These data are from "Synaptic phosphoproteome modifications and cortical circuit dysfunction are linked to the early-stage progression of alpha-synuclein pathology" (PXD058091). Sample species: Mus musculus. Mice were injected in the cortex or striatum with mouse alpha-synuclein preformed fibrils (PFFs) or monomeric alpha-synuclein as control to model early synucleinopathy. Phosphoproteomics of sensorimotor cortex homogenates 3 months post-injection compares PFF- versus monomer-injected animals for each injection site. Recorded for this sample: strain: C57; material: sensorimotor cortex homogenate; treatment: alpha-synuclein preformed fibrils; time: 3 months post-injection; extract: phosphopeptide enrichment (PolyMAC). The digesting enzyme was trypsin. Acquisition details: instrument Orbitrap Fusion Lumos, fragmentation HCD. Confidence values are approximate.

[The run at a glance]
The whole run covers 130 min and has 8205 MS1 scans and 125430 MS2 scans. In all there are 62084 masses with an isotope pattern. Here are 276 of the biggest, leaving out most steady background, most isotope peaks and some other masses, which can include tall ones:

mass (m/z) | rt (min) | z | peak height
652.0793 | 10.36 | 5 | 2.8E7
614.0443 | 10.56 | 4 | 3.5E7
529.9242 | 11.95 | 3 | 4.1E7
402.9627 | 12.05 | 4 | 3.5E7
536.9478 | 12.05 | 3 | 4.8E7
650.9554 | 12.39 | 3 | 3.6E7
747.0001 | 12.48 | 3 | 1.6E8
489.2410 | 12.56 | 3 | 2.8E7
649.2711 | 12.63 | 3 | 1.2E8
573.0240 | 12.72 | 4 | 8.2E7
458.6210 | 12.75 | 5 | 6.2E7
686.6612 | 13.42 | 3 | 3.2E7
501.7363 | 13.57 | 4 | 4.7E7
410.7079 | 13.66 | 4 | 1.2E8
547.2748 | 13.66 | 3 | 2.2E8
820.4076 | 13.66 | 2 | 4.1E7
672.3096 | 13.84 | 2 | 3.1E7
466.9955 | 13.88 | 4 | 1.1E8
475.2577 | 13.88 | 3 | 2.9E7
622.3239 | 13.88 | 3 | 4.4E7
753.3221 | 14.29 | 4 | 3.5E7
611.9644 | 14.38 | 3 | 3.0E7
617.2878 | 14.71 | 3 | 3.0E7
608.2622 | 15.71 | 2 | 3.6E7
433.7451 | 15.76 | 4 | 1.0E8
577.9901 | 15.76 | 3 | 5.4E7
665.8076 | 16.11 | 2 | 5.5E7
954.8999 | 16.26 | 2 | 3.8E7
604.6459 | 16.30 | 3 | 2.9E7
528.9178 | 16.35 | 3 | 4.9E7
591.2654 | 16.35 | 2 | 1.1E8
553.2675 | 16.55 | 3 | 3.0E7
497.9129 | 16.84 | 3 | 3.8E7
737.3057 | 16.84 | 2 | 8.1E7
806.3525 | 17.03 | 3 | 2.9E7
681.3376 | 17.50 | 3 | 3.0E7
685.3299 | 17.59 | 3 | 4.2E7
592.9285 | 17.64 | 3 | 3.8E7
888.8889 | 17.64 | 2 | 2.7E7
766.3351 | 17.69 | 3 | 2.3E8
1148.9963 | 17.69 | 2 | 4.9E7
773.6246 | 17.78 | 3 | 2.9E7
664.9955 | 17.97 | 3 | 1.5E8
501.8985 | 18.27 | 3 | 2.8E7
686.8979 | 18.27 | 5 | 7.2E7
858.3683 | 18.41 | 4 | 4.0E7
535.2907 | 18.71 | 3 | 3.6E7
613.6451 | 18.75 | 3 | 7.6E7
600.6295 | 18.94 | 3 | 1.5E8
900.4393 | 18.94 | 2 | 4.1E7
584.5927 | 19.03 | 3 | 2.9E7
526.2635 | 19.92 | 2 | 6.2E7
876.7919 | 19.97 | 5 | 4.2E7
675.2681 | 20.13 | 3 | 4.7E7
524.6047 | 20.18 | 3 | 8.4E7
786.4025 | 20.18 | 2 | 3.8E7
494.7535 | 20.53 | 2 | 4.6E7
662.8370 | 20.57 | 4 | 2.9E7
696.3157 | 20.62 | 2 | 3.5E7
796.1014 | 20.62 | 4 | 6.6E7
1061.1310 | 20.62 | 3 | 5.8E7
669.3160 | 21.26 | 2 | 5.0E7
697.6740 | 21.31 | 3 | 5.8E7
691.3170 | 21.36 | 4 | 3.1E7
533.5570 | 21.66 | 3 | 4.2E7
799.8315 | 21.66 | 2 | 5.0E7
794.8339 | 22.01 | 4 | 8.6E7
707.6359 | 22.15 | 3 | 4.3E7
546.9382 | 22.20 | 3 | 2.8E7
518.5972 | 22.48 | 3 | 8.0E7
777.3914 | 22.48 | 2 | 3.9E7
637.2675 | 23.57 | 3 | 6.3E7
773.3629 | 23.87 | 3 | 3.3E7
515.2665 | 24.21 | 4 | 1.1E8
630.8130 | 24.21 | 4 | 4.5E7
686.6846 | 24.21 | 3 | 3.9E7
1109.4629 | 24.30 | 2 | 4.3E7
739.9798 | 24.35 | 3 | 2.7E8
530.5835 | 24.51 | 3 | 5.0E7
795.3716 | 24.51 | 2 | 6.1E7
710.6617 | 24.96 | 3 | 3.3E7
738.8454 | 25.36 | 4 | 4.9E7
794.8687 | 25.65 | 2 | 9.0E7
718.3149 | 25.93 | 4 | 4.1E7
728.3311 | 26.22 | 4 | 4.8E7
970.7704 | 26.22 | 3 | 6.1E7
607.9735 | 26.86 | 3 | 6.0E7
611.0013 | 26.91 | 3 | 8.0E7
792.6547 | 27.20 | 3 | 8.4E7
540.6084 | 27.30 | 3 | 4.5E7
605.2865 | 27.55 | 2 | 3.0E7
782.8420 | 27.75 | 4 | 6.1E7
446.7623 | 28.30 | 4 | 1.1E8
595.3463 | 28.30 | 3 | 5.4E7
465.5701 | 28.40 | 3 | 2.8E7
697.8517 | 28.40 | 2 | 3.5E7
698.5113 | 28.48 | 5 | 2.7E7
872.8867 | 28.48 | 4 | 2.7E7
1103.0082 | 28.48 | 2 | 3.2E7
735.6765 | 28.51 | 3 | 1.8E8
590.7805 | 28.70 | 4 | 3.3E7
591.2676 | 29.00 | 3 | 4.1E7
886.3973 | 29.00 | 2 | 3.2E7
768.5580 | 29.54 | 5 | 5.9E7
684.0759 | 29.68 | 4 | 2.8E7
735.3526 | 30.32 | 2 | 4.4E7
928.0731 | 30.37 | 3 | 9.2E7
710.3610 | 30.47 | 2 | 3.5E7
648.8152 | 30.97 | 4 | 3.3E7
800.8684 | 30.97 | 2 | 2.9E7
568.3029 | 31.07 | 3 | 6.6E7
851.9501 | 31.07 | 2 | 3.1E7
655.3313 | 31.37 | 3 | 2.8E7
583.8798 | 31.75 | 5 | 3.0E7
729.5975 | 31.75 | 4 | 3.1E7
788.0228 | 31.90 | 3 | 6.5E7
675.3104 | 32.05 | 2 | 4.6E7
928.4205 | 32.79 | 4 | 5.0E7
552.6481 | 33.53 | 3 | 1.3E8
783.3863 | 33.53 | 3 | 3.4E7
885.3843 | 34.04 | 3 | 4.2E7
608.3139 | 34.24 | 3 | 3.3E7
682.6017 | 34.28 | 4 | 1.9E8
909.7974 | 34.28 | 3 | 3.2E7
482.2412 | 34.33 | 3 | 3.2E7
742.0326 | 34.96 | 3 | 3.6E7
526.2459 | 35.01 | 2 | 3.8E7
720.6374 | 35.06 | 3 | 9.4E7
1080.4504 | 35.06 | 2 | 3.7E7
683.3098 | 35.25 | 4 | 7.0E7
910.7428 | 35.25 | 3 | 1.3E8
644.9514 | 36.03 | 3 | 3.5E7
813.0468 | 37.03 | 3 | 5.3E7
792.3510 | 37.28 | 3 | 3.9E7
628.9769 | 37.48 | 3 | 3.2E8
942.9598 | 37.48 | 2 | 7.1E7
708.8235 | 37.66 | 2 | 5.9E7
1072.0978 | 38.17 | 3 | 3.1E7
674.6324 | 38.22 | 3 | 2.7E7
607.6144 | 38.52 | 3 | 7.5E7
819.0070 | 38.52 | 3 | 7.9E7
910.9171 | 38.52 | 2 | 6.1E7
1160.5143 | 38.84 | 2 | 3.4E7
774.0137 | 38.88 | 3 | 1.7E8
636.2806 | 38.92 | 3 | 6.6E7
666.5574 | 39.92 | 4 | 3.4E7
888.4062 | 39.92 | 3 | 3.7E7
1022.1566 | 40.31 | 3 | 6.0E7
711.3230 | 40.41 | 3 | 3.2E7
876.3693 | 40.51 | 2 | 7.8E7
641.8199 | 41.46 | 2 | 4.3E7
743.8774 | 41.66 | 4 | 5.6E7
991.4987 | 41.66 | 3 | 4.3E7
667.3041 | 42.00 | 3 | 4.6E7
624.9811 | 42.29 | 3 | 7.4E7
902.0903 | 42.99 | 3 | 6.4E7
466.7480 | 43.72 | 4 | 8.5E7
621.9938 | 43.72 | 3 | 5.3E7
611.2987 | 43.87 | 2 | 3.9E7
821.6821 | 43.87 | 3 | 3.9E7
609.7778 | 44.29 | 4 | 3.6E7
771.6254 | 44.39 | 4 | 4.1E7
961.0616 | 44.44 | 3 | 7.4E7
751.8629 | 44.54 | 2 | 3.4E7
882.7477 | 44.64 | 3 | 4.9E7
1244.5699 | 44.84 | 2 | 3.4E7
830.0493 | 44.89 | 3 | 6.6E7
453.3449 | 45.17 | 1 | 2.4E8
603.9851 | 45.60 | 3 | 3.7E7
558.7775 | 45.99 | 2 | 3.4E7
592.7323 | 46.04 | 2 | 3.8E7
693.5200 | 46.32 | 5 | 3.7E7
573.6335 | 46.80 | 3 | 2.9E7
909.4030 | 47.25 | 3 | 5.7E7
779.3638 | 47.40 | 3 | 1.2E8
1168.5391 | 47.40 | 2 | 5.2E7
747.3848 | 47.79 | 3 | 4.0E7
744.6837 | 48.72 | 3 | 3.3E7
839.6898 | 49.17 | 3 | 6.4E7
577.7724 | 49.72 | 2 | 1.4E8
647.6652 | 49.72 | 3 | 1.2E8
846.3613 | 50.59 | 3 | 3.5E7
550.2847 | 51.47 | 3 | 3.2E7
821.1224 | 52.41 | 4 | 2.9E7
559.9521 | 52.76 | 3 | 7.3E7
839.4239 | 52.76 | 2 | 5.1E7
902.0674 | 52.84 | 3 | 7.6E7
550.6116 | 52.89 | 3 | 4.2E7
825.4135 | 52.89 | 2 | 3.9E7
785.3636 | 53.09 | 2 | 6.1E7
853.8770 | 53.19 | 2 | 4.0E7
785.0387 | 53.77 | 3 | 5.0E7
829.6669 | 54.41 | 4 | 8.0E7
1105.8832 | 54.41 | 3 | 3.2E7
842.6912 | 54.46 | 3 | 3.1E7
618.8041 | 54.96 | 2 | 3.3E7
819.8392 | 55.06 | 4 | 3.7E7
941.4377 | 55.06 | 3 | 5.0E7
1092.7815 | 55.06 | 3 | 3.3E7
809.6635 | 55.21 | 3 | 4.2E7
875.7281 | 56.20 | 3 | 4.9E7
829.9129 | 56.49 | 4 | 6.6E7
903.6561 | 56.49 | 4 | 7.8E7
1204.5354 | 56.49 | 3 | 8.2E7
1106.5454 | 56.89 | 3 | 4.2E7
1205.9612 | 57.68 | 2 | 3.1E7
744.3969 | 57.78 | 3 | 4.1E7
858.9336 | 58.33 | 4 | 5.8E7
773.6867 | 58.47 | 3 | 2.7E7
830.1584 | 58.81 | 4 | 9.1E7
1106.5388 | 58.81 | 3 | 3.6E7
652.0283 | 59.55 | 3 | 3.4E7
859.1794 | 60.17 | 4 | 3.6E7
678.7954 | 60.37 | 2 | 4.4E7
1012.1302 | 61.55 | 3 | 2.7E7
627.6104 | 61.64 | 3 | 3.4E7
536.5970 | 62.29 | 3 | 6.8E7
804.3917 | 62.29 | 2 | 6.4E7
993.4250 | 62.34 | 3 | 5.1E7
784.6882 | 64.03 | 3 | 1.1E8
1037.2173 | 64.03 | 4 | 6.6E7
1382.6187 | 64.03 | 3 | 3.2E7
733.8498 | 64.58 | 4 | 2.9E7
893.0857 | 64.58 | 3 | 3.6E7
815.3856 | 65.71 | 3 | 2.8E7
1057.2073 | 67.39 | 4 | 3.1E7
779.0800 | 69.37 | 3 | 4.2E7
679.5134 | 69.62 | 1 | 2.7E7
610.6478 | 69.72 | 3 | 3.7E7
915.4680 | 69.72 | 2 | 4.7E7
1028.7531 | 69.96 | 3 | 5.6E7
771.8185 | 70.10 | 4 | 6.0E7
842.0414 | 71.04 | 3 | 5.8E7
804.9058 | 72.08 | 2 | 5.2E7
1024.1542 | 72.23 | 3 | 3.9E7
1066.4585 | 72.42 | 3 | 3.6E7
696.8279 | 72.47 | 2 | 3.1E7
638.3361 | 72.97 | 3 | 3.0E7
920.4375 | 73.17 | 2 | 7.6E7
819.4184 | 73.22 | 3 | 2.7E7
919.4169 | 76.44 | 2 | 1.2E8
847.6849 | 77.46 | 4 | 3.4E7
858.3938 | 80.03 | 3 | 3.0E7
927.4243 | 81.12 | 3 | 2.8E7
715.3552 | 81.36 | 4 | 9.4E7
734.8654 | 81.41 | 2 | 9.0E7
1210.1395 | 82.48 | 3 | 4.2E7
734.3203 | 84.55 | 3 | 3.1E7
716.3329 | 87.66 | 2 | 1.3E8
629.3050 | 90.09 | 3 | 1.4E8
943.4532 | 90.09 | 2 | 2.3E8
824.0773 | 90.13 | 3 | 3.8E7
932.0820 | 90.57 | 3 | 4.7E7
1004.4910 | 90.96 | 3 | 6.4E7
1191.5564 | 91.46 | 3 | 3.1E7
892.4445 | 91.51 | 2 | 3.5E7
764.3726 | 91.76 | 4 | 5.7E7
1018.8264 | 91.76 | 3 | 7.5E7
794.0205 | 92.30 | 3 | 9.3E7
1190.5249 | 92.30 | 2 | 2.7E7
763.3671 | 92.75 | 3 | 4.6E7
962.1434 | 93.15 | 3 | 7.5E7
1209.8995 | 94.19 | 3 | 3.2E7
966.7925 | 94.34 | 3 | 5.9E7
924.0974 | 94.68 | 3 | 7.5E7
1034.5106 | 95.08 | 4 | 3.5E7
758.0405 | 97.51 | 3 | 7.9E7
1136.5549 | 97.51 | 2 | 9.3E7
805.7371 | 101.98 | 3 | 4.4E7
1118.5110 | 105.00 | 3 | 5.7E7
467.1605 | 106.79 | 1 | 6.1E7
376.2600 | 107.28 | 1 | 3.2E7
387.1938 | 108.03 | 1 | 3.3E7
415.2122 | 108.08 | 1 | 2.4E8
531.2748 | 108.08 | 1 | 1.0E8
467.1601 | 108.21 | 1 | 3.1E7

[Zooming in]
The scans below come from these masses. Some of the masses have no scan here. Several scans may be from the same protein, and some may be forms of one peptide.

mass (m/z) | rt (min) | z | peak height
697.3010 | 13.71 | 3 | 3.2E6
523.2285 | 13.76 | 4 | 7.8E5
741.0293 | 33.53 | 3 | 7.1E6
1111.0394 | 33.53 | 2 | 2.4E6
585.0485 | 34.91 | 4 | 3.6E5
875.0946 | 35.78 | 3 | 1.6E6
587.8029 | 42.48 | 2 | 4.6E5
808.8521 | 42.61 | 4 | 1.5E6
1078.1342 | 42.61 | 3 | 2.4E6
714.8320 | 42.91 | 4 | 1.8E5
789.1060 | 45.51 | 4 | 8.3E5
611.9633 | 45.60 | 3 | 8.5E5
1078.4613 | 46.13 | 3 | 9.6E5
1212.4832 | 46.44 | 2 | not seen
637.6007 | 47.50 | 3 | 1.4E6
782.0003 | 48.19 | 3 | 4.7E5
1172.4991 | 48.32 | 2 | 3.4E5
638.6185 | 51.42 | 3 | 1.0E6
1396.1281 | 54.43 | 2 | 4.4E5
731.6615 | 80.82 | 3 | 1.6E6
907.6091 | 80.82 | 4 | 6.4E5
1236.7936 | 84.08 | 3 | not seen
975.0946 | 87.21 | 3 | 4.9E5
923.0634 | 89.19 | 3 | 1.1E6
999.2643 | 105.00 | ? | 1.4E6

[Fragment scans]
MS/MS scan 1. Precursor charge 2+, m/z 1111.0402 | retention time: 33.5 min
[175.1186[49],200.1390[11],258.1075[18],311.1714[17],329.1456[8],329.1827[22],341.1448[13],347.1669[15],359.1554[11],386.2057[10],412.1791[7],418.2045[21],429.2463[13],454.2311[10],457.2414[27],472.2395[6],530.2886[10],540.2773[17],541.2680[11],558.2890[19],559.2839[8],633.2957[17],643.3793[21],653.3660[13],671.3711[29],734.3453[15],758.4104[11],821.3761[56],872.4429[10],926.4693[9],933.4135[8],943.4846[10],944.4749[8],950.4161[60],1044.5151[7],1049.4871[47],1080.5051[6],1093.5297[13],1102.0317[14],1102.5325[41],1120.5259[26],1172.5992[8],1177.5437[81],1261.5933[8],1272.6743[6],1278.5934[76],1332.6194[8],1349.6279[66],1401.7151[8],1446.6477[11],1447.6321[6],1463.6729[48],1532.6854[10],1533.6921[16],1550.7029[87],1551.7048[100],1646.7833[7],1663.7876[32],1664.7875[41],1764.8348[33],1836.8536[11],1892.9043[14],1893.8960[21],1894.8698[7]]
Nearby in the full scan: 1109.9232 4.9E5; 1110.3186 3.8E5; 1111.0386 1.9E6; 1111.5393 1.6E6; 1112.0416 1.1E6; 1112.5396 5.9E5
Candidates: {"KAEGATLSNATGAVESTSQAGDR": 0.99}
Protein: Protein kinase C and casein kinase substrate in neurons protein 1 (Pacsin1, Q61644)
Assignments: 175.1186 y1; 347.1669 y3; 418.2045 y4; 633.2957 y6; 734.3453 y7; 821.3761 y8; 950.4161 y9; 1049.4871 y10; 1120.5259 y11; 1177.5437 y12; 1278.5934 y13; 1349.6279 y14; 1463.6729 y15; 1550.7029 y16; 1663.7876 y17; 1764.8348 y18; 1892.9043 y20; 200.1390 b2; 329.1827 b3; 386.2057 b4; 457.2414 b5; 558.2890 b6; 671.3711 b7; 758.4104 b8; 872.4429 b9; 943.4846 b10; 1172.5992 b13; 1446.6477 y15-NH3; 1532.6854 y16-H2O; 1533.6921 y16-NH3; 311.1714 b3-H2O; 540.2773 b6-H2O; 541.2680 b6-NH3; 653.3660 b7-H2O; 429.2463 a5; 643.3793 a7; 1102.0317 prec-H2O++; 1102.5325 prec-NH3++; 258.1075 internal-AEG; 329.1456 internal-AEGA; 359.1554 internal-EGAT; 1551.7048 y16 M+1; 1664.7875 y17 M+1; 1893.8960 y20 M+1

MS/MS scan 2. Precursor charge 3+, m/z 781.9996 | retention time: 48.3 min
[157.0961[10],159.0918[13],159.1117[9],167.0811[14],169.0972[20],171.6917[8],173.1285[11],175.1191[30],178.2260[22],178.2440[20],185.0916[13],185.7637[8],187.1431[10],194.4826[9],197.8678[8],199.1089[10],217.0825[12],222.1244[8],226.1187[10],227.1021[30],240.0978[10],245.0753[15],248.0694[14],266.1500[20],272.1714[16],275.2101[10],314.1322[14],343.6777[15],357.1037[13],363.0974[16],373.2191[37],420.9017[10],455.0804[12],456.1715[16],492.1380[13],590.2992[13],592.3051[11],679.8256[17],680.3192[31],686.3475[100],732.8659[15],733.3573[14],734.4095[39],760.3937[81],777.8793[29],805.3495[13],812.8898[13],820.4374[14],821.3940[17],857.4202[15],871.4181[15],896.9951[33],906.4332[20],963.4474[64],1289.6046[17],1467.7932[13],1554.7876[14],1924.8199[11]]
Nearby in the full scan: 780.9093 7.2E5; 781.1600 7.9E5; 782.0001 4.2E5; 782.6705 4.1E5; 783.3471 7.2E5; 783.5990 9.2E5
Candidates: {"SC[+57.0215]DELSPVS[+79.9663]PTQGGYPSEPTR": 0.95}
Protein: Protein TANC2 (Tanc2, A2A690)
Assignments: 175.1191 y1; 373.2191 y3; 686.3475 y6; 343.6777 y6++; 906.4332 y8; 963.4474 y9; 1289.6046 y12; 248.0694 b2; 363.0974 b3; 492.1380 b4; 679.8256 y13-H3PO4++; 777.8793 y15-H3PO4++; 821.3940 y16-H3PO4++; 314.1322 internal-PSE

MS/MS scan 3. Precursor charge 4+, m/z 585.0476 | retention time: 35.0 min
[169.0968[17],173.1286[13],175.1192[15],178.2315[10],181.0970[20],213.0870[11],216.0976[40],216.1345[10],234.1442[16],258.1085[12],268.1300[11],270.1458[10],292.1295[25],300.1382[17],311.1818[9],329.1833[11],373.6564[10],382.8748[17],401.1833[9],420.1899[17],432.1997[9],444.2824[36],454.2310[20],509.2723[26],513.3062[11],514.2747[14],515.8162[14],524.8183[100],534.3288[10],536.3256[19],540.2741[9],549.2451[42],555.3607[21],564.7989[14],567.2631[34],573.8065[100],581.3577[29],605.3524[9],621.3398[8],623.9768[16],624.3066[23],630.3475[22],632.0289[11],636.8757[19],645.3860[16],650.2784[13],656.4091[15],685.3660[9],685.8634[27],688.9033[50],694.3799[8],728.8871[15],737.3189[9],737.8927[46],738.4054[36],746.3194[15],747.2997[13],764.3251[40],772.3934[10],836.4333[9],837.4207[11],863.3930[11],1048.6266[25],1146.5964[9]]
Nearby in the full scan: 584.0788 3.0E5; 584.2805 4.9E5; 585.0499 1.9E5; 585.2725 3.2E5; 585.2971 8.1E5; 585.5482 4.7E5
Candidates: {"YQQETNVSQLPGRPKS[+79.9663]PLSK": 0.99}
Protein: Protein TANC2 (Tanc2, A2A690)
Assignments: 234.1442 y2; 444.2824 y4; 836.4333 y7; 1146.5964 y10; 573.8065 y10++; 382.8748 y10+++; 630.3475 y11++; 694.3799 y12++; 737.8927 y13++; 292.1295 b2; 420.1899 b3; 650.2784 b5; 764.3251 b6; 863.3930 b7; 216.1345 y2-H2O; 513.3062 y5-H3PO4; 1048.6266 y10-H3PO4; 524.8183 y10-H3PO4++; 564.7989 y10-H2O++; 581.3577 y11-H3PO4++; 621.3398 y11-H2O++; 645.3860 y12-H3PO4++; 685.3660 y12-H2O++; 685.8634 y12-NH3++; 688.9033 y13-H3PO4++; 728.8871 y13-H2O++; 746.3194 b6-H2O; 747.2997 b6-NH3; 216.0976 internal-TN; 258.1085 internal-QE; 311.1818 internal-PGR; 329.1833 internal-SQL

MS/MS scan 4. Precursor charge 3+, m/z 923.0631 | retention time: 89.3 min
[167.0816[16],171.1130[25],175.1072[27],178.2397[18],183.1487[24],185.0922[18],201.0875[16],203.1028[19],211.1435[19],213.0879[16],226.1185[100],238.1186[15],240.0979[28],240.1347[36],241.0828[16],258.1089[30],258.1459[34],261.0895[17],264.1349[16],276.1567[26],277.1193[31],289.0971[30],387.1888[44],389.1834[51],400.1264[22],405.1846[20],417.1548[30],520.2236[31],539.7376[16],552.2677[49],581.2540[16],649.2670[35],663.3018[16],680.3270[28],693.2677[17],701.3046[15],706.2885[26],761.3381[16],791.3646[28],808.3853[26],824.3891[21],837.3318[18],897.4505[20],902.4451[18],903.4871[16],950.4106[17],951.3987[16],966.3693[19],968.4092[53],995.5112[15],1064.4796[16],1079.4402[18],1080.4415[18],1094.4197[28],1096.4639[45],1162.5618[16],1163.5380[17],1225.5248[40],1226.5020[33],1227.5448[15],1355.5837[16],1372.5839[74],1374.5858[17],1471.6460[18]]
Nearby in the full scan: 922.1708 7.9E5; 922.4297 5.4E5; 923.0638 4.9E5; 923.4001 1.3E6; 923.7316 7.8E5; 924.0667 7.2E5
Candidates: {"TTPQYMEGMEQVFEQC[+57.0215]QQFEEK": 0.90}
Protein: Protein kinase C and casein kinase substrate in neurons protein 1 (Pacsin1, Q61644)
Assignments: 276.1567 y2; 552.2677 y4; 680.3270 y5; 808.3853 y6; 968.4092 y7; 1096.4639 y8; 1225.5248 y9; 1372.5839 y10; 1471.6460 y11; 203.1028 b2; 258.1459 y2-H2O; 387.1888 y3-H2O; 663.3018 y5-NH3; 791.3646 y6-NH3; 950.4106 y7-H2O; 951.3987 y7-NH3; 1079.4402 y8-NH3; 539.7376 y8-H2O++; 1080.4415 y17-NH3++; 185.0922 b2-H2O; 175.1072 a2; 389.1834 internal-PQY; 417.1548 internal-QC[+57.0215]Q; 520.2236 internal-PQYM; 649.2670 internal-PQYME; 706.2885 internal-PQYMEG

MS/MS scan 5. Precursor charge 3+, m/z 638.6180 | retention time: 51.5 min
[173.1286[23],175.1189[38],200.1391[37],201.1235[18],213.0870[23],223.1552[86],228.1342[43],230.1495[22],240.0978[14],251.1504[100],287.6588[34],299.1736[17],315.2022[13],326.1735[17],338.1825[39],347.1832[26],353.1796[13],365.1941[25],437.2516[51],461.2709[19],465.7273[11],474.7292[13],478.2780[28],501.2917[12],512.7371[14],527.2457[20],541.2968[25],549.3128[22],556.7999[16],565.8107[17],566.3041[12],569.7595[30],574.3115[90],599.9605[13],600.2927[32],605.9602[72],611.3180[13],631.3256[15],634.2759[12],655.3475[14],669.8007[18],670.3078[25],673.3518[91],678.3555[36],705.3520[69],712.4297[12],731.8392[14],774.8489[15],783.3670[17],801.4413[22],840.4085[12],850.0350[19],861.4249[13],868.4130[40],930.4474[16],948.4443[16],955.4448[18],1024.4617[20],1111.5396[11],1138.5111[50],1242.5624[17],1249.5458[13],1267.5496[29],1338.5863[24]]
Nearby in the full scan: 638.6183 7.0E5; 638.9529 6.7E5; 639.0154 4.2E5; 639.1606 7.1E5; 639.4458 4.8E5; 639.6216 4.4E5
Candidates: {"HLNLAENS[+79.9663]SYMHVYR": 0.98}
Protein: Protein kinase C and casein kinase substrate in neurons protein 1 (Pacsin1, Q61644)
Assignments: 175.1189 y1; 338.1825 y2; 437.2516 y3; 574.3115 y4; 287.6588 y4++; 705.3520 y5; 353.1796 y5++; 868.4130 y6; 955.4448 y7; 251.1504 b2; 365.1941 b3; 478.2780 b4; 549.3128 b5; 678.3555 b6; 1024.4617 y8-H3PO4; 512.7371 y8-H3PO4++; 1138.5111 y9-H3PO4; 569.7595 y9-H3PO4++; 1267.5496 y10-H3PO4; 634.2759 y10-H3PO4++; 1338.5863 y11-H3PO4; 669.8007 y11-H3PO4++; 783.3670 y13-H3PO4++; 347.1832 b3-H2O; 861.4249 b8-H3PO4; 948.4443 b9-H3PO4; 474.7292 b9-H3PO4++; 1242.5624 b11-H3PO4; 223.1552 a2; 605.9602 prec-H3PO4+++; 200.1391 internal-LN-CO; 228.1342 internal-LN; 299.1736 internal-NLA; 670.3078 y11-H3PO4++ M+1

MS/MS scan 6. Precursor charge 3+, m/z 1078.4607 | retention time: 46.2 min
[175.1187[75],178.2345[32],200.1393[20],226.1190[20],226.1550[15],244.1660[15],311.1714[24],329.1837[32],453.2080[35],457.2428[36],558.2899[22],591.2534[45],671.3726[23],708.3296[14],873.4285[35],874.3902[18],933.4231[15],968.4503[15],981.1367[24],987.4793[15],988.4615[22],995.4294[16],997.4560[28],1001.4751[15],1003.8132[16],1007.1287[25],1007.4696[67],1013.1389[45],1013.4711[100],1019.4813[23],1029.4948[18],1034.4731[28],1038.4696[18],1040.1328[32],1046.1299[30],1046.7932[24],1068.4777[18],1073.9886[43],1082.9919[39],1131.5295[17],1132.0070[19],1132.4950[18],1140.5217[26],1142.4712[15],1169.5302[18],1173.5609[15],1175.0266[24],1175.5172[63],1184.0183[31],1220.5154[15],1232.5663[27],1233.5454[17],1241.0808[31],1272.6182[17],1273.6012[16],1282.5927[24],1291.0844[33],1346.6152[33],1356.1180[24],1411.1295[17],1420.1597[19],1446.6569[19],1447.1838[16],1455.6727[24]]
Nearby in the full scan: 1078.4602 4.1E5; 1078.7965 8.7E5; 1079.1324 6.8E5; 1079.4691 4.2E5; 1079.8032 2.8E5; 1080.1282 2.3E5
Candidates: {"KAEGATLSNATGAVESTSQAGDRGS[+79.9663]VSS[+79.9663]YDR as its M+1 isotope": 0.20, "KAEGATLS[+79.9663]NATGAVESTSQAGDRGSVSS[+79.9663]YDR as its M+1 isotope": 0.10, "KAEGATLSNATGAVESTS[+79.9663]QAGDRGSVSS[+79.9663]YDR as its M+1 isotope": 0.05, "KAEGATLSNATGAVES[+79.9663]TSQAGDRGSVSS[+79.9663]YDR as its M+1 isotope": 0.05}
The peaks do not settle the modification site.
Protein: Protein kinase C and casein kinase substrate in neurons protein 1 (Pacsin1, Q61644), if the peptide is right
Assignments, assuming the first: 175.1187 y1; 453.2080 y3; 200.1393 b2; 329.1837 b3; 457.2428 b5; 558.2899 b6; 671.3726 b7; 708.3296 y6-H3PO4; 311.1714 b3-H2O

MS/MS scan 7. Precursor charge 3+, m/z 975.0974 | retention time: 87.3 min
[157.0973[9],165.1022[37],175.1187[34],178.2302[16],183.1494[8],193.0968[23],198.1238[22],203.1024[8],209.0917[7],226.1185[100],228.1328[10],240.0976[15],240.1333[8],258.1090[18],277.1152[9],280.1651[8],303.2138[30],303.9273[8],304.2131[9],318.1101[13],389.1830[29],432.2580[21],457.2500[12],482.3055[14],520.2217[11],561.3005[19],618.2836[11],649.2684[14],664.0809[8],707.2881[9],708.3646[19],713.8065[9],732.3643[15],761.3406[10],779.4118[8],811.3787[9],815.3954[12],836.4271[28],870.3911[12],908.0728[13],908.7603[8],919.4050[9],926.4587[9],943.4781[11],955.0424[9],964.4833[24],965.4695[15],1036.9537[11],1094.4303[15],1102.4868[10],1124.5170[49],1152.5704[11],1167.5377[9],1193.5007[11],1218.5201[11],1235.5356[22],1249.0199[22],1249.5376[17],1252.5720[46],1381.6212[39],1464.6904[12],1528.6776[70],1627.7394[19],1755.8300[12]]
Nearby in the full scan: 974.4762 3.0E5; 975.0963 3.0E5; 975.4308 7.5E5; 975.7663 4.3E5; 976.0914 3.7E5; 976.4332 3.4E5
Against scan 4, this peptide measures about 156.10 Da heavier. The peaks in common include that scan's b2. Shifted by that mass: that scan's y2 to 432.2580 (y3 here), y4 to 708.3646 (y5 here), y5 to 836.4271 (y6 here), y6 to 964.4833 (y7 here), y7 to 1124.5170 (y8 here).
Candidates: {"TTPQYMEGMEQVFEQC[+57.0215]QQFEEKR": 0.99}
Protein: Protein kinase C and casein kinase substrate in neurons protein 1 (Pacsin1, Q61644)
Assignments: 175.1187 y1; 303.2138 y2; 432.2580 y3; 561.3005 y4; 708.3646 y5; 836.4271 y6; 964.4833 y7; 1124.5170 y8; 1252.5720 y9; 1381.6212 y10; 1528.6776 y11; 1627.7394 y12; 1755.8300 y13; 1036.9537 y16++; 203.1024 b2; 1235.5356 y9-NH3; 618.2836 y9-NH3++; 198.1238 internal-PQ-CO; 226.1185 internal-PQ; 228.1328 internal-QV; 240.0976 internal-EQ-H2O; 258.1090 internal-EQ; 318.1101 internal-MEG; 389.1830 internal-PQY; 520.2217 internal-PQYM; 649.2684 internal-PQYME

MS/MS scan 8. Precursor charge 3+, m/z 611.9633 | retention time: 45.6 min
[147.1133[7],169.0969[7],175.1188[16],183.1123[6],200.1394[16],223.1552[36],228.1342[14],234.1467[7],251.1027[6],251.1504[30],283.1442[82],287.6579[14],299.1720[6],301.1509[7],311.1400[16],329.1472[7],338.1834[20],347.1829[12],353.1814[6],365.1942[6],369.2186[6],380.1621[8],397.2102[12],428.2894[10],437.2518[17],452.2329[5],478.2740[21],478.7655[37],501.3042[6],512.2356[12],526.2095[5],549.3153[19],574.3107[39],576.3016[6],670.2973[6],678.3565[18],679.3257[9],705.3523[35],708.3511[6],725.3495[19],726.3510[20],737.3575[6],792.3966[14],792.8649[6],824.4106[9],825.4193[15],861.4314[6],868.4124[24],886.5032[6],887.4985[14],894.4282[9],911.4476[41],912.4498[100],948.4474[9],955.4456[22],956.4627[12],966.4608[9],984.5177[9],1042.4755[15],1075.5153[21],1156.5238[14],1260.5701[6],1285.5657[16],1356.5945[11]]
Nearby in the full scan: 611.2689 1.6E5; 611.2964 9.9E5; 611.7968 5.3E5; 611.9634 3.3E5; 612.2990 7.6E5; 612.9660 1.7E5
Relative to scan 5, this peptide measures about 79.96 Da lighter. Shared peaks include that scan's y2, y3, y4, y4++, y5, y5++, y6 and y7.
Candidates: {"HLNLAENSSYMHVYR": 0.99}
Protein: Protein kinase C and casein kinase substrate in neurons protein 1 (Pacsin1, Q61644)
Assignments: 175.1188 y1; 338.1834 y2; 437.2518 y3; 574.3107 y4; 287.6579 y4++; 705.3523 y5; 353.1814 y5++; 868.4124 y6; 955.4456 y7; 1042.4755 y8; 1156.5238 y9; 1285.5657 y10; 1356.5945 y11; 251.1504 b2; 365.1942 b3; 478.2740 b4; 549.3153 b5; 678.3565 b6; 792.3966 b7; 966.4608 b9; 1260.5701 b11; 670.2973 y11-NH3++; 726.3510 y12-H2O++; 347.1829 b3-H2O; 861.4314 b8-H2O; 948.4474 b9-H2O; 223.1552 a2; 200.1394 internal-LN-CO; 228.1342 internal-LN; 251.1027 internal-SY; 299.1720 internal-NLA

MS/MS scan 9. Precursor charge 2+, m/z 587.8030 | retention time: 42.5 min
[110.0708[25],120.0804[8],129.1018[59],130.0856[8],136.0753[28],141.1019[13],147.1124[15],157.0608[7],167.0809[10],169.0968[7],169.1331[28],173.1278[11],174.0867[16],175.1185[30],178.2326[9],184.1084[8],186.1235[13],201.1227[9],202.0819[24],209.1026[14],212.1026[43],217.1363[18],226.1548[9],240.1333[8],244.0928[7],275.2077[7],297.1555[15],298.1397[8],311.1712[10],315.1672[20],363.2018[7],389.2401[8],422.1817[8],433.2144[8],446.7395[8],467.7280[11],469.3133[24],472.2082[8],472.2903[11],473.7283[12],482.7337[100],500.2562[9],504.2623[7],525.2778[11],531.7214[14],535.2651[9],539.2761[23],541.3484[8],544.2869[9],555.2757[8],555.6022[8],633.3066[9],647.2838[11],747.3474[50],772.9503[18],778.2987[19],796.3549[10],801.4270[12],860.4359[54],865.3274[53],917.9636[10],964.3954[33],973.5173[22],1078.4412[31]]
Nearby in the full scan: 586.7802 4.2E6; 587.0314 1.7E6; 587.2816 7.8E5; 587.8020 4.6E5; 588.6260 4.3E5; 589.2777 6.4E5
Candidates: {"NSLLNEDLEK": 0.99}
Protein: Protein kinase C and casein kinase substrate in neurons protein 1 (Pacsin1, Q61644)
Assignments: 147.1124 y1; 389.2401 y3; 504.2623 y4; 633.3066 y5; 747.3474 y6; 860.4359 y7; 973.5173 y8; 202.0819 b2; 315.1672 b3; 129.1018 y1-H2O; 130.0856 y1-NH3; 297.1555 b3-H2O; 298.1397 b3-NH3; 174.0867 a2

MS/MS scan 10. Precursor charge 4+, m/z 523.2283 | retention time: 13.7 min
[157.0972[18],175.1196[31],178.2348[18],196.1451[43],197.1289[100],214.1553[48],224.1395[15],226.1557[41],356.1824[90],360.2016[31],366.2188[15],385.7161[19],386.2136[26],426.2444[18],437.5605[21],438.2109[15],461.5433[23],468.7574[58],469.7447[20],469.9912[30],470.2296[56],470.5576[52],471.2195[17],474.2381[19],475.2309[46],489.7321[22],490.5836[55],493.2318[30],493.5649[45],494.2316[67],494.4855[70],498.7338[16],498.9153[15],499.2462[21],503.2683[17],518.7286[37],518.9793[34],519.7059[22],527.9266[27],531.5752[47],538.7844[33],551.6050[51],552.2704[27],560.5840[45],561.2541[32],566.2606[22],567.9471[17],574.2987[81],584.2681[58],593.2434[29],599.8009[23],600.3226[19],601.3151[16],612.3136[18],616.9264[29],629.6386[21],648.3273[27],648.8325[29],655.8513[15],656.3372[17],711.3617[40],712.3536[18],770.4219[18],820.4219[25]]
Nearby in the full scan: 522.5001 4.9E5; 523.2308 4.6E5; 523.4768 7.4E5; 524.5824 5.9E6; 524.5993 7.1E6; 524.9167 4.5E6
Candidates: {"QIASDS[+79.9663]PHAS[+79.9663]PKHVDANR": 0.75, "QIAS[+79.9663]DSPHAS[+79.9663]PKHVDANR": 0.20}
The peaks do not settle the modification site.
Protein: Protein TANC2 (Tanc2, A2A690)
Assignments, assuming the first: 175.1196 y1; 360.2016 y3; 475.2309 y4; 574.2987 y5; 711.3617 y6; 356.1824 y6++; 468.7574 y8++; 470.2296 y12+++; 593.2434 y15+++; 616.9264 y16+++; 503.2683 y9-H3PO4++; 538.7844 y10-H3PO4++; 655.8513 y12-H3PO4++; 224.1395 b2-H2O; 584.2681 b6-H3PO4; 214.1553 a2; 498.7338 prec-H3PO4++++; 518.7286 prec-H2O++++; 518.9793 prec-NH3++++

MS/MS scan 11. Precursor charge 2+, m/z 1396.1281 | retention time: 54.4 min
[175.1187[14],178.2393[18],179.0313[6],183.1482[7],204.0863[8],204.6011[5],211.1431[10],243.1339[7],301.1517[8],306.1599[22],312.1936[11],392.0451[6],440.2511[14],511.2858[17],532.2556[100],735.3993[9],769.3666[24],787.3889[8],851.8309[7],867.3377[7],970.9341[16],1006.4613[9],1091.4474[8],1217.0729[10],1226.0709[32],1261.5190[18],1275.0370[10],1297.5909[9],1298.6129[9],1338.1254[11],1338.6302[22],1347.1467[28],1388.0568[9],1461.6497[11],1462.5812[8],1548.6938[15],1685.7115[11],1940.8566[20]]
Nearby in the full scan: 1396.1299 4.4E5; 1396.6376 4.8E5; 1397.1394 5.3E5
Candidates: {"ELPLTQAPSAHSSITSGSC[+57.0215]PGT[+79.9663]PEMR": 0.80}
Protein: Protein TANC2 (Tanc2, A2A690), if the peptide is right
Assignments: 175.1187 y1; 306.1599 y2; 532.2556 y4; 867.3377 y7; 243.1339 b2; 769.3666 y7-H3PO4; 1261.5190 y12-H3PO4; 1461.6497 y14-H3PO4; 1548.6938 y15-H3PO4; 1940.8566 y19-H3PO4; 970.9341 y19-H3PO4++; 1006.4613 y20-H3PO4++; 1226.0709 y24-H3PO4++; 735.3993 b7-H2O; 312.1936 a3; 1347.1467 prec-H3PO4++; 183.1482 internal-LP-CO; 211.1431 internal-LP; 301.1517 internal-TQA; 440.2511 internal-PLTQ; 511.2858 internal-PLTQA

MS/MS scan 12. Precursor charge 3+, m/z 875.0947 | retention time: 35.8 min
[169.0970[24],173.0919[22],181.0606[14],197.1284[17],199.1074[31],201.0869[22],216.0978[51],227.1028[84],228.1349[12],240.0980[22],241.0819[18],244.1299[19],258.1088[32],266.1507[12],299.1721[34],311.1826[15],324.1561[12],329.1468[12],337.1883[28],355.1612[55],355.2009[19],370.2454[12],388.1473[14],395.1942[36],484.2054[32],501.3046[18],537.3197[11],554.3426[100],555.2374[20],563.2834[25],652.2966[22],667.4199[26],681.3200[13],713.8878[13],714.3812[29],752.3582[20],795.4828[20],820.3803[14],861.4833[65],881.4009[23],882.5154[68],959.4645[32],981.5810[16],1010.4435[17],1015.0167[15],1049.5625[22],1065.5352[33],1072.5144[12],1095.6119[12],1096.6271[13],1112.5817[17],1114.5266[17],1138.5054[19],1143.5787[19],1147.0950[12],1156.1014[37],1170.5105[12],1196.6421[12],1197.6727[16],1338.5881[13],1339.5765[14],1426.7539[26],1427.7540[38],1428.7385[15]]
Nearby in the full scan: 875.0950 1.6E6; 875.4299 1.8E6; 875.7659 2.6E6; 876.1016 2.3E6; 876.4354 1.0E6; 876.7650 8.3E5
Candidates: {"SQSGS[+79.9663]PVRYQQETNVSQLPGRPK": 0.55, "SQS[+79.9663]GSPVRYQQETNVSQLPGRPK": 0.25, "S[+79.9663]QSGSPVRYQQETNVSQLPGRPK": 0.05}
The peaks do not settle the modification site.
Protein: Protein TANC2 (Tanc2, A2A690)
Assignments, assuming the first: 554.3426 y5; 667.4199 y6; 795.4828 y7; 882.5154 y8; 981.5810 y9; 1095.6119 y10; 216.0978 b2; 1170.5105 b10; 537.3197 y5-NH3; 1072.5144 b10-H3PO4; 311.1826 internal-PGR

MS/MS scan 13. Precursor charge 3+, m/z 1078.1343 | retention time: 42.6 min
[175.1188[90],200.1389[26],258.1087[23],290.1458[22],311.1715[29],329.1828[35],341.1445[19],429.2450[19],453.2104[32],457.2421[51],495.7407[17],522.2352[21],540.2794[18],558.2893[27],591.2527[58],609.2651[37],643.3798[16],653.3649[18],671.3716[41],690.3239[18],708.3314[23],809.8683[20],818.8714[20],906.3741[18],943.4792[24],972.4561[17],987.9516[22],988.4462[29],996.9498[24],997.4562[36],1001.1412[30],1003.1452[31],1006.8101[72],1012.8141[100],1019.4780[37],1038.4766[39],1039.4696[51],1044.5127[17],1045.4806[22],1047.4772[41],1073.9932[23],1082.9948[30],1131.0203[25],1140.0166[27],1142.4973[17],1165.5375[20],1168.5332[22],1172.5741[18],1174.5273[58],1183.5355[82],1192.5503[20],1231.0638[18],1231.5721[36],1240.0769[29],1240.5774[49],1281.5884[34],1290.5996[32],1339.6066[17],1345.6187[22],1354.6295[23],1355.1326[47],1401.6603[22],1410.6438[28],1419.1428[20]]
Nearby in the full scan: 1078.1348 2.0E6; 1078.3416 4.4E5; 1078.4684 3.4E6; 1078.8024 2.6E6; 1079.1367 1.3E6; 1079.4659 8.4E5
Candidates: {"KAEGATLSNATGAVESTS[+79.9663]QAGDRGSVSS[+79.9663]YDR": 0.30, "KAEGATLSNATGAVES[+79.9663]TSQAGDRGSVSS[+79.9663]YDR": 0.20, "KAEGATLSNATGAVESTSQAGDRGS[+79.9663]VSS[+79.9663]YDR": 0.20, "KAEGATLSNATGAVEST[+79.9663]SQAGDRGSVSS[+79.9663]YDR": 0.10}
The peaks do not settle the modification site.
Protein: Protein kinase C and casein kinase substrate in neurons protein 1 (Pacsin1, Q61644), if the peptide is right
Assignments, assuming the first: 175.1188 y1; 290.1458 y2; 453.2104 y3; 200.1389 b2; 329.1828 b3; 457.2421 b5; 558.2893 b6; 671.3716 b7; 943.4792 b10; 1044.5127 b11; 1172.5741 b13; 522.2352 y4-H3PO4; 609.2651 y5-H3PO4; 708.3314 y6-H3PO4; 690.3239 y13-H3PO4++; 1339.6066 y26-H3PO4++; 311.1715 b3-H2O; 540.2794 b6-H2O; 653.3649 b7-H2O; 997.4562 b21-H2O++; 429.2450 a5; 643.3798 a7; 1045.4806 prec-H3PO4+++; 258.1087 internal-AEG

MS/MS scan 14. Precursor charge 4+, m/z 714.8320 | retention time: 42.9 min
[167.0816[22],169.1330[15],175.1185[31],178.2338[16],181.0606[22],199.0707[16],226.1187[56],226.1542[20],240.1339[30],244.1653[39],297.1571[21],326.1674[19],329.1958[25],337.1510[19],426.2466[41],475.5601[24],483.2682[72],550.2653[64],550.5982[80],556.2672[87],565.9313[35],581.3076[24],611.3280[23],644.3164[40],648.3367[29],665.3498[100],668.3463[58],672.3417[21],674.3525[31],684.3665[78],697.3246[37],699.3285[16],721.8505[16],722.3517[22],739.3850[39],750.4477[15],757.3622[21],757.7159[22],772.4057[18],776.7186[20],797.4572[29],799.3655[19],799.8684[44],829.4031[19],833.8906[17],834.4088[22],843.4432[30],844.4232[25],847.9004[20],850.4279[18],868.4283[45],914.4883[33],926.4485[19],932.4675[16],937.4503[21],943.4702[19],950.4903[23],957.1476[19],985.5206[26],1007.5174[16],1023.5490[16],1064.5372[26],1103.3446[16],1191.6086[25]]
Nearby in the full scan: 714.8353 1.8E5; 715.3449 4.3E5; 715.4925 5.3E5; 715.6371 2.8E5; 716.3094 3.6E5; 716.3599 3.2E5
Candidates: {"ELHYGREESGEQLS[+79.9663]PPVEAGQGPPGR": 0.55, "ELHYGREES[+79.9663]GEQLSPPVEAGQGPPGR": 0.30}
The peaks do not settle the modification site.
Protein: Zinc finger and BTB domain containing 16 (Zbtb16, Q3UQ17)
Assignments, assuming the first: 175.1185 y1; 329.1958 y3; 426.2466 y4; 483.2682 y5; 611.3280 y6; 668.3463 y7; 739.3850 y8; 868.4283 y9; 1064.5372 y11; 581.3076 y12++; 326.1674 y7-NH3++; 722.3517 y8-NH3; 850.4279 y9-H2O; 937.4503 y19-H3PO4++; 799.3655 b14-H3PO4++; 847.9004 b15-H3PO4++

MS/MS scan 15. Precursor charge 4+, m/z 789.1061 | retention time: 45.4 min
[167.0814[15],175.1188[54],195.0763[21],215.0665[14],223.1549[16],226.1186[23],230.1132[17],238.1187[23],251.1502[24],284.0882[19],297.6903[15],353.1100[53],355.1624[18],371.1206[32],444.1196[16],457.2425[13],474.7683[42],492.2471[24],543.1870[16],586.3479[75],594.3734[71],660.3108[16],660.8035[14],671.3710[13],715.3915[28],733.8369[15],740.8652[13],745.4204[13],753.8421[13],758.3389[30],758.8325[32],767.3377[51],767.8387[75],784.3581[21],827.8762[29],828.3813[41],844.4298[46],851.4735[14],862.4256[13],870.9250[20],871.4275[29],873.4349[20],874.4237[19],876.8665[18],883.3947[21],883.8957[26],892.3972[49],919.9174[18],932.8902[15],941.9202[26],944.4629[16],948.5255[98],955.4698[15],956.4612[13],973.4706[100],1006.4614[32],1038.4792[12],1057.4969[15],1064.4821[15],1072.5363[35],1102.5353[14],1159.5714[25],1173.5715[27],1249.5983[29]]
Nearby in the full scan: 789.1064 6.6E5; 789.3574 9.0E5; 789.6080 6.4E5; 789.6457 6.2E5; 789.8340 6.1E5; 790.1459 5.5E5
Candidates: no confident match

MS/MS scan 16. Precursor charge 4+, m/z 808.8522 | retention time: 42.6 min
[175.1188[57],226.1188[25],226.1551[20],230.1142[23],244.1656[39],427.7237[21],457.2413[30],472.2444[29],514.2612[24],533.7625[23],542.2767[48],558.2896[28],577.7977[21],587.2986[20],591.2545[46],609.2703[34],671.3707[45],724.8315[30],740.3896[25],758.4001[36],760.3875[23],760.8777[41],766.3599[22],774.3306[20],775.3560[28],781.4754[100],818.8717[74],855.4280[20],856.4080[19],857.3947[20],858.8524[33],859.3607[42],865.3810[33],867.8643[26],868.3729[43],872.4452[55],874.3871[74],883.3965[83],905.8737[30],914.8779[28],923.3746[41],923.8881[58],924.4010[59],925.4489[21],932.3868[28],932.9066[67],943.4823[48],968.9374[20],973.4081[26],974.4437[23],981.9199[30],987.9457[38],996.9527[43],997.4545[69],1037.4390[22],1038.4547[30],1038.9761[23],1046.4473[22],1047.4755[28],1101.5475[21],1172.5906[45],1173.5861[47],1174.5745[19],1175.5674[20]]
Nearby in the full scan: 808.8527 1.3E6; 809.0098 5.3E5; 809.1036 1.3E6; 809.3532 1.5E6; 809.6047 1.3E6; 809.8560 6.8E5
Candidates: {"KAEGATLSNATGAVES[+79.9663]TSQAGDRGSVS[+79.9663]SYDR": 0.15, "KAEGATLSNATGAVESTS[+79.9663]QAGDRGSVS[+79.9663]SYDR": 0.10, "KAEGATLSNATGAVES[+79.9663]TSQAGDRGSVSS[+79.9663]YDR": 0.10, "KAEGATLSNATGAVESTS[+79.9663]QAGDRGSVSS[+79.9663]YDR": 0.10}
The peaks do not settle the modification site.
Protein: Protein kinase C and casein kinase substrate in neurons protein 1 (Pacsin1, Q61644), if the peptide is right
Assignments, assuming the first: 175.1188 y1; 457.2413 b5; 558.2896 b6; 671.3707 b7; 758.4001 b8; 872.4452 b9; 943.4823 b10; 472.2444 b10++; 1101.5475 b12; 1172.5906 b13; 867.8643 y16-H3PO4++; 932.3868 y17-H3PO4++; 981.9199 y18-H3PO4++; 740.3896 b8-H2O; 855.4280 b9-NH3; 427.7237 b9-H2O++; 514.2612 b11-NH3++; 542.2767 b12-H2O++; 577.7977 b13-H2O++; 775.3560 b16-H2O++; 968.9374 b20-H2O++; 997.4545 b21-H2O++; 230.1142 internal-GAT; 868.3729 y16-H3PO4++ M+1; 1173.5861 b13 M+1

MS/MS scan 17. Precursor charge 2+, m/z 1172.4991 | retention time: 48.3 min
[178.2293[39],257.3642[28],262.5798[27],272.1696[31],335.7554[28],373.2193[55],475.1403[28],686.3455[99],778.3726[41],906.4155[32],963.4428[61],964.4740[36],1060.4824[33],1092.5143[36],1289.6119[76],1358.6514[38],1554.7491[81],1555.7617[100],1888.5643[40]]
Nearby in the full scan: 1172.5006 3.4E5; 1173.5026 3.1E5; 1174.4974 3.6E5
Same neutral mass as scan 2, at another charge and at about the same time. Shared peaks include that scan's y3, y6, y9 and y12.
Candidates: {"SC[+57.0215]DELSPVS[+79.9663]PTQGGYPSEPTR": 0.90}
Protein: Protein TANC2 (Tanc2, A2A690)
Assignments: 373.2193 y3; 686.3455 y6; 963.4428 y9; 1289.6119 y12; 1554.7491 y15-H3PO4; 1555.7617 y15-H3PO4 M+1

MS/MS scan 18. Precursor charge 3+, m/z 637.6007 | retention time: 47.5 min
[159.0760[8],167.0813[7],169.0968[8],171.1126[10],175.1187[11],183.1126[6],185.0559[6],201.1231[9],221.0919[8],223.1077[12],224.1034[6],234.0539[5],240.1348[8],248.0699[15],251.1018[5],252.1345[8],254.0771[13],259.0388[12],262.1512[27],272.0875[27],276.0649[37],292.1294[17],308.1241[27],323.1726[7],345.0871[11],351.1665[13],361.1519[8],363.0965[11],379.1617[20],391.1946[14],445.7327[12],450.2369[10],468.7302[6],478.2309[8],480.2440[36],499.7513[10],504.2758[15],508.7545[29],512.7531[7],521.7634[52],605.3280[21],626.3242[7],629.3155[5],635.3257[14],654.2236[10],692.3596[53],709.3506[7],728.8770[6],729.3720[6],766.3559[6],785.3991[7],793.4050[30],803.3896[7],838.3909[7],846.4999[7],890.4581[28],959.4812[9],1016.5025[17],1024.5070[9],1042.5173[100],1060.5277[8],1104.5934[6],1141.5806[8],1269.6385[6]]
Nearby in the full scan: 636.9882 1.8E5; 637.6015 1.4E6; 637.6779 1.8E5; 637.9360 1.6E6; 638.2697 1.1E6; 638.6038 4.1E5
Candidates: {"DC[+57.0215]SYGAVTS[+79.9663]PTSTLESR": 0.98}
Protein: Protein TANC2 (Tanc2, A2A690)
Assignments: 175.1187 y1; 262.1512 y2; 391.1946 y3; 504.2758 y4; 605.3280 y5; 692.3596 y6; 793.4050 y7; 890.4581 y8; 445.7327 y8++; 276.0649 b2; 363.0965 b3; 654.2236 b6; 959.4812 y9-H3PO4; 480.2440 y9-H3PO4++; 1060.5277 y10-H3PO4; 345.0871 b3-H2O; 248.0699 a2; 292.1294 internal-YGA; 308.1241 internal-SYG; 379.1617 internal-SYGA; 629.3155 internal-PTSTLE

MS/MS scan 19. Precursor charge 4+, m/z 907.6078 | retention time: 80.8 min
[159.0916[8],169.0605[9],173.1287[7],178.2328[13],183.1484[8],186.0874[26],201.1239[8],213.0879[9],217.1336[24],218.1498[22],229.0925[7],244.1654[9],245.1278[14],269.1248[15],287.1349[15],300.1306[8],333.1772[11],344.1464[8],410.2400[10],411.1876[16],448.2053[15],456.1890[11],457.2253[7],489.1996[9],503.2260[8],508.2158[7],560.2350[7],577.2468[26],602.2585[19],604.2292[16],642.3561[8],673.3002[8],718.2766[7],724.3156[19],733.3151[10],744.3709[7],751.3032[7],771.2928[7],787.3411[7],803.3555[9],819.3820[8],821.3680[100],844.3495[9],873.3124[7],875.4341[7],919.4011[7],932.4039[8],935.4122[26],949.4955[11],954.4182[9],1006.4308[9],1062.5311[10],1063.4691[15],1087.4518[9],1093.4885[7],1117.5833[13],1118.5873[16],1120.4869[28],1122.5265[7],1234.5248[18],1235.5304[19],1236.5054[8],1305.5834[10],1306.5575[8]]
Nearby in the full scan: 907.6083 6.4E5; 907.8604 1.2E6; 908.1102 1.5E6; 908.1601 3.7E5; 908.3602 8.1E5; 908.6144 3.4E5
Candidates: {"GQTYAT[+79.9663]EWSDDESGNPFGGNEANGGANPFEDDAK": 0.40, "GQTYATEWSDDES[+79.9663]GNPFGGNEANGGANPFEDDAK": 0.30, "GQTYATEWS[+79.9663]DDESGNPFGGNEANGGANPFEDDAK": 0.20, "GQT[+79.9663]YATEWSDDESGNPFGGNEANGGANPFEDDAK": 0.05}
The peaks do not settle the modification site.
Protein: Protein kinase C and casein kinase substrate in neurons protein 1 (Pacsin1, Q61644)
Assignments, assuming the first: 218.1498 y2; 333.1772 y3; 448.2053 y4; 577.2468 y5; 724.3156 y6; 821.3680 y7; 411.1876 y7++; 935.4122 y8; 1063.4691 y10; 1120.4869 y11; 1234.5248 y12; 186.0874 b2; 287.1349 b3; 201.1239 y2-NH3; 169.0605 b2-NH3; 269.1248 b3-H2O; 503.2260 b5-H2O; 733.3151 b7-H3PO4; 919.4011 b8-H3PO4; 217.1336 internal-PF-CO; 229.0925 internal-GGN; 245.1278 internal-PF; 300.1306 internal-ANGG; 489.1996 internal-PFED; 602.2585 internal-PFGGNE; 604.2292 internal-PFEDD; 159.0916 imm W; 1235.5304 y12 M+1

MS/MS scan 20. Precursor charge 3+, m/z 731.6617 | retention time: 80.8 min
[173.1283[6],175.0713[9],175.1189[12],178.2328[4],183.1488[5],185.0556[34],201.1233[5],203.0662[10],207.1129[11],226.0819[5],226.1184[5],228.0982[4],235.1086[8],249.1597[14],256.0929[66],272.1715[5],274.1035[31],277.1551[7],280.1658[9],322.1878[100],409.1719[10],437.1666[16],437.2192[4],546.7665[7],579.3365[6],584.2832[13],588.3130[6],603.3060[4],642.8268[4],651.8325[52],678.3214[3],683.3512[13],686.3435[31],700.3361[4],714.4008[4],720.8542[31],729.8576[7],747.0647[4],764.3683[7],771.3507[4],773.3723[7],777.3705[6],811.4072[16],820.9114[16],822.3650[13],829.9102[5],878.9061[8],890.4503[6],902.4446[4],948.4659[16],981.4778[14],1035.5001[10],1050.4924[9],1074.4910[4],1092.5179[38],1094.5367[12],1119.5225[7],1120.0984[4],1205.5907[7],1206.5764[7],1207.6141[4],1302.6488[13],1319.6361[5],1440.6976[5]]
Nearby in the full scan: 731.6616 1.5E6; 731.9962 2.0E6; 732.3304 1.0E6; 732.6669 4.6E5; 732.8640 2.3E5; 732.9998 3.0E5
Candidates: {"DSAYISSS[+79.9663]PLGSHQVFDFR": 0.95}
Protein: Protein TANC2 (Tanc2, A2A690)
Assignments: 175.1189 y1; 322.1878 y2; 584.2832 y4; 683.3512 y5; 811.4072 y6; 948.4659 y7; 1035.5001 y8; 1092.5179 y9; 546.7665 y9++; 603.3060 y10++; 1302.6488 y11; 651.8325 y11++; 822.3650 y14++; 878.9061 y15++; 203.0662 b2; 274.1035 b3; 437.1666 b4; 642.8268 y11-H2O++; 686.3435 y12-H3PO4++; 729.8576 y13-H3PO4++; 773.3723 y14-H3PO4++; 185.0556 b2-H2O; 256.0929 b3-H2O; 175.0713 a2; 409.1719 a4; 173.1283 internal-IS-CO; 201.1233 internal-IS; 207.1129 internal-AY-CO; 235.1086 internal-AY; 249.1597 internal-YI-CO; 277.1551 internal-YI

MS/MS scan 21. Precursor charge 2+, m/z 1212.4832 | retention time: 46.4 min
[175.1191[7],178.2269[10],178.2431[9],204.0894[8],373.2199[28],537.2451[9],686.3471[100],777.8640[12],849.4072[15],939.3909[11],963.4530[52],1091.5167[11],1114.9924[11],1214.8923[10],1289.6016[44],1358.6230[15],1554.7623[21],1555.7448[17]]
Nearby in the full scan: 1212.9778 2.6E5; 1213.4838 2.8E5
Compared with scan 17, the neutral mass is about 79.97 Da heavier. Recurring here: that scan's y3, y6, y9 and y12.
Candidates: {"SC[+57.0215]DELS[+79.9663]PVS[+79.9663]PTQGGYPSEPTR": 0.60, "S[+79.9663]C[+57.0215]DELSPVS[+79.9663]PTQGGYPSEPTR": 0.30}
The peaks do not settle the modification site.
Protein: Protein TANC2 (Tanc2, A2A690)
Assignments, assuming the first: 175.1191 y1; 373.2199 y3; 686.3471 y6; 849.4072 y7; 963.4530 y9; 1091.5167 y10; 1289.6016 y12; 1358.6230 y13-H3PO4; 1554.7623 y15-H3PO4

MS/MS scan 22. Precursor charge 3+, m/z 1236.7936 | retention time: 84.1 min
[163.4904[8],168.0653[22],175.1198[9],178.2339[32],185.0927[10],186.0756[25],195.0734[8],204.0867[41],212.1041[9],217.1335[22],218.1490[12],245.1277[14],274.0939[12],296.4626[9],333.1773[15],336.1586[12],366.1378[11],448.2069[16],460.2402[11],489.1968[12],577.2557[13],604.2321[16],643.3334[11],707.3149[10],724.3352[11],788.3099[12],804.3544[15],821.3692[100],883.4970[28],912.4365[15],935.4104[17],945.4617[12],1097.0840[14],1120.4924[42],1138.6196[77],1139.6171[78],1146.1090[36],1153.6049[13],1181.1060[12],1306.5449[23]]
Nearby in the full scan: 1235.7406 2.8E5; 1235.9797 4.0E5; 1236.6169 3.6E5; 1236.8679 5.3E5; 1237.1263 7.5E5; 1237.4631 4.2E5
Candidates: {"GQT[+79.9663]Y[+79.9663]ATEWSDDESGNPFGGNEAN[+0.9840]GGANPFEDDAK": 0.55}
Protein: Protein kinase C and casein kinase substrate in neurons protein 1 (Pacsin1, Q61644), if the peptide is right
Assignments: 218.1490 y2; 333.1773 y3; 448.2069 y4; 577.2557 y5; 821.3692 y7; 935.4104 y8; 1120.4924 y11; 1306.5449 y13; 804.3544 y7-NH3; 489.1968 internal-PFED

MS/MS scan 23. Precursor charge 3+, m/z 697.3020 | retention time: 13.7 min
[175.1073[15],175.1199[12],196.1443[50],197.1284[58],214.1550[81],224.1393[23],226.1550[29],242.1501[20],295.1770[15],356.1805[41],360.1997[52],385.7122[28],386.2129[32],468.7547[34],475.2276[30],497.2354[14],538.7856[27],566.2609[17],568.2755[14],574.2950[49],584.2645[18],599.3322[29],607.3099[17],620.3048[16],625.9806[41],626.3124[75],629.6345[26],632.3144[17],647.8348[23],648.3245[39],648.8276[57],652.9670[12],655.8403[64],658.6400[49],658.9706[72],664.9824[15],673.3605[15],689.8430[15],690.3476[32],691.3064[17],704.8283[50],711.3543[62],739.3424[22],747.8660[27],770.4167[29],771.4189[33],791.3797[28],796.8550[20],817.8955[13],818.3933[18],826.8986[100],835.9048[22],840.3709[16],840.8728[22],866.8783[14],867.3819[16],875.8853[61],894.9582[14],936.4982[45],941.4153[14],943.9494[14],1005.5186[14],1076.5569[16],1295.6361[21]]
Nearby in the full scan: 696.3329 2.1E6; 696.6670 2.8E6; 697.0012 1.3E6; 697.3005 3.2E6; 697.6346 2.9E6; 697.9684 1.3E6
Candidates: {"QIASDS[+79.9663]PHAS[+79.9663]PKHVDANR": 0.99}
Protein: Protein TANC2 (Tanc2, A2A690)
Assignments: 175.1199 y1; 360.1997 y3; 475.2276 y4; 574.2950 y5; 711.3543 y6; 356.1805 y6++; 936.4982 y8; 468.7547 y8++; 704.8283 y12++; 242.1501 b2; 1005.5186 y9-H3PO4; 1076.5569 y10-H3PO4; 538.7856 y10-H3PO4++; 607.3099 y11-H3PO4++; 655.8403 y12-H3PO4++; 739.3424 y13-H3PO4++; 796.8550 y14-H3PO4++; 840.3709 y15-H3PO4++; 875.8853 y16-H3PO4++; 224.1393 b2-H2O; 295.1770 b3-H2O; 497.2354 b5-H2O; 584.2645 b6-H3PO4; 214.1550 a2; 226.1550 internal-PK; 840.8728 y15-H3PO4++ M+1

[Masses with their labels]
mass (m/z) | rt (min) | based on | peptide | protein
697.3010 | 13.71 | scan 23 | QIASDS[+79.9663]PHAS[+79.9663]PKHVDANR | Tanc2
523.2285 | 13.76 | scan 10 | QIASDS[+79.9663]PHAS[+79.9663]PKHVDANR (site uncertain) | Tanc2
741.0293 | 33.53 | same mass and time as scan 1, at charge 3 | KAEGATLSNATGAVESTSQAGDR | Pacsin1
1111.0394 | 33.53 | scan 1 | KAEGATLSNATGAVESTSQAGDR | Pacsin1
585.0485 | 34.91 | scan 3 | YQQETNVSQLPGRPKS[+79.9663]PLSK | Tanc2
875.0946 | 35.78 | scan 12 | SQSGS[+79.9663]PVRYQQETNVSQLPGRPK (site uncertain) | Tanc2
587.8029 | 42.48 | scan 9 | NSLLNEDLEK | Pacsin1
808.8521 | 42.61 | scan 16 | KAEGATLSNATGAVES[+79.9663]TSQAGDRGSVS[+79.9663]SYDR (only a guess) | Pacsin1, if the peptide is right
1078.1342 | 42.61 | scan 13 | KAEGATLSNATGAVESTS[+79.9663]QAGDRGSVSS[+79.9663]YDR (only a guess) | Pacsin1, if the peptide is right
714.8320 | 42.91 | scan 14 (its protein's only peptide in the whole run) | ELHYGREESGEQLS[+79.9663]PPVEAGQGPPGR (site uncertain) | Zbtb16 (rests on one peptide)
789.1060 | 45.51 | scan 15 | unlabelled | -
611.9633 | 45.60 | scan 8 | HLNLAENSSYMHVYR | Pacsin1
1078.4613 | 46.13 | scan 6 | KAEGATLSNATGAVESTSQAGDRGS[+79.9663]VSS[+79.9663]YDR as its M+1 isotope (only a guess) | Pacsin1, if the peptide is right
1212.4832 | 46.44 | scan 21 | SC[+57.0215]DELS[+79.9663]PVS[+79.9663]PTQGGYPSEPTR (site uncertain) | Tanc2
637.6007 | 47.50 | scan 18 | DC[+57.0215]SYGAVTS[+79.9663]PTSTLESR | Tanc2
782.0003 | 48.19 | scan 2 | SC[+57.0215]DELSPVS[+79.9663]PTQGGYPSEPTR | Tanc2
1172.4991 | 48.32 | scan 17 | SC[+57.0215]DELSPVS[+79.9663]PTQGGYPSEPTR | Tanc2
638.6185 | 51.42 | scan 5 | HLNLAENS[+79.9663]SYMHVYR | Pacsin1
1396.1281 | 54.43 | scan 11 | ELPLTQAPSAHSSITSGSC[+57.0215]PGT[+79.9663]PEMR (uncertain) | Tanc2, if the peptide is right
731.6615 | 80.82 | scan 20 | DSAYISSS[+79.9663]PLGSHQVFDFR | Tanc2
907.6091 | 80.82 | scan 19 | GQTYAT[+79.9663]EWSDDESGNPFGGNEANGGANPFEDDAK (site uncertain) | Pacsin1
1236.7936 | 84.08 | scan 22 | GQT[+79.9663]Y[+79.9663]ATEWSDDESGNPFGGNEAN[+0.9840]GGANPFEDDAK (uncertain) | Pacsin1, if the peptide is right
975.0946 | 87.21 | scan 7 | TTPQYMEGMEQVFEQC[+57.0215]QQFEEKR | Pacsin1
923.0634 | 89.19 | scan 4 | TTPQYMEGMEQVFEQC[+57.0215]QQFEEK | Pacsin1
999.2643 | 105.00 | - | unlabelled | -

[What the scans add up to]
- Scans 1, 4, 5, 7, 8, 9 and 19: 6 peptides of Protein kinase C and casein kinase substrate in neurons protein 1 (Pacsin1, Q61644). These scans cover residues 100-109, 216-238, 252-266, 319-341 and 350-383 of its 441 residues. Scans 6, 13, 16 and 22 may belong here too.
- Scans 2, 3, 10, 12, 17, 18, 20, 21 and 23: 6 peptides of Protein TANC2 (Tanc2, A2A690). These scans cover residues 161-177, 395-412, 1455-1473, 1560-1587 and 1823-1843 of its 1994 residues. Scan 11 may belong here too.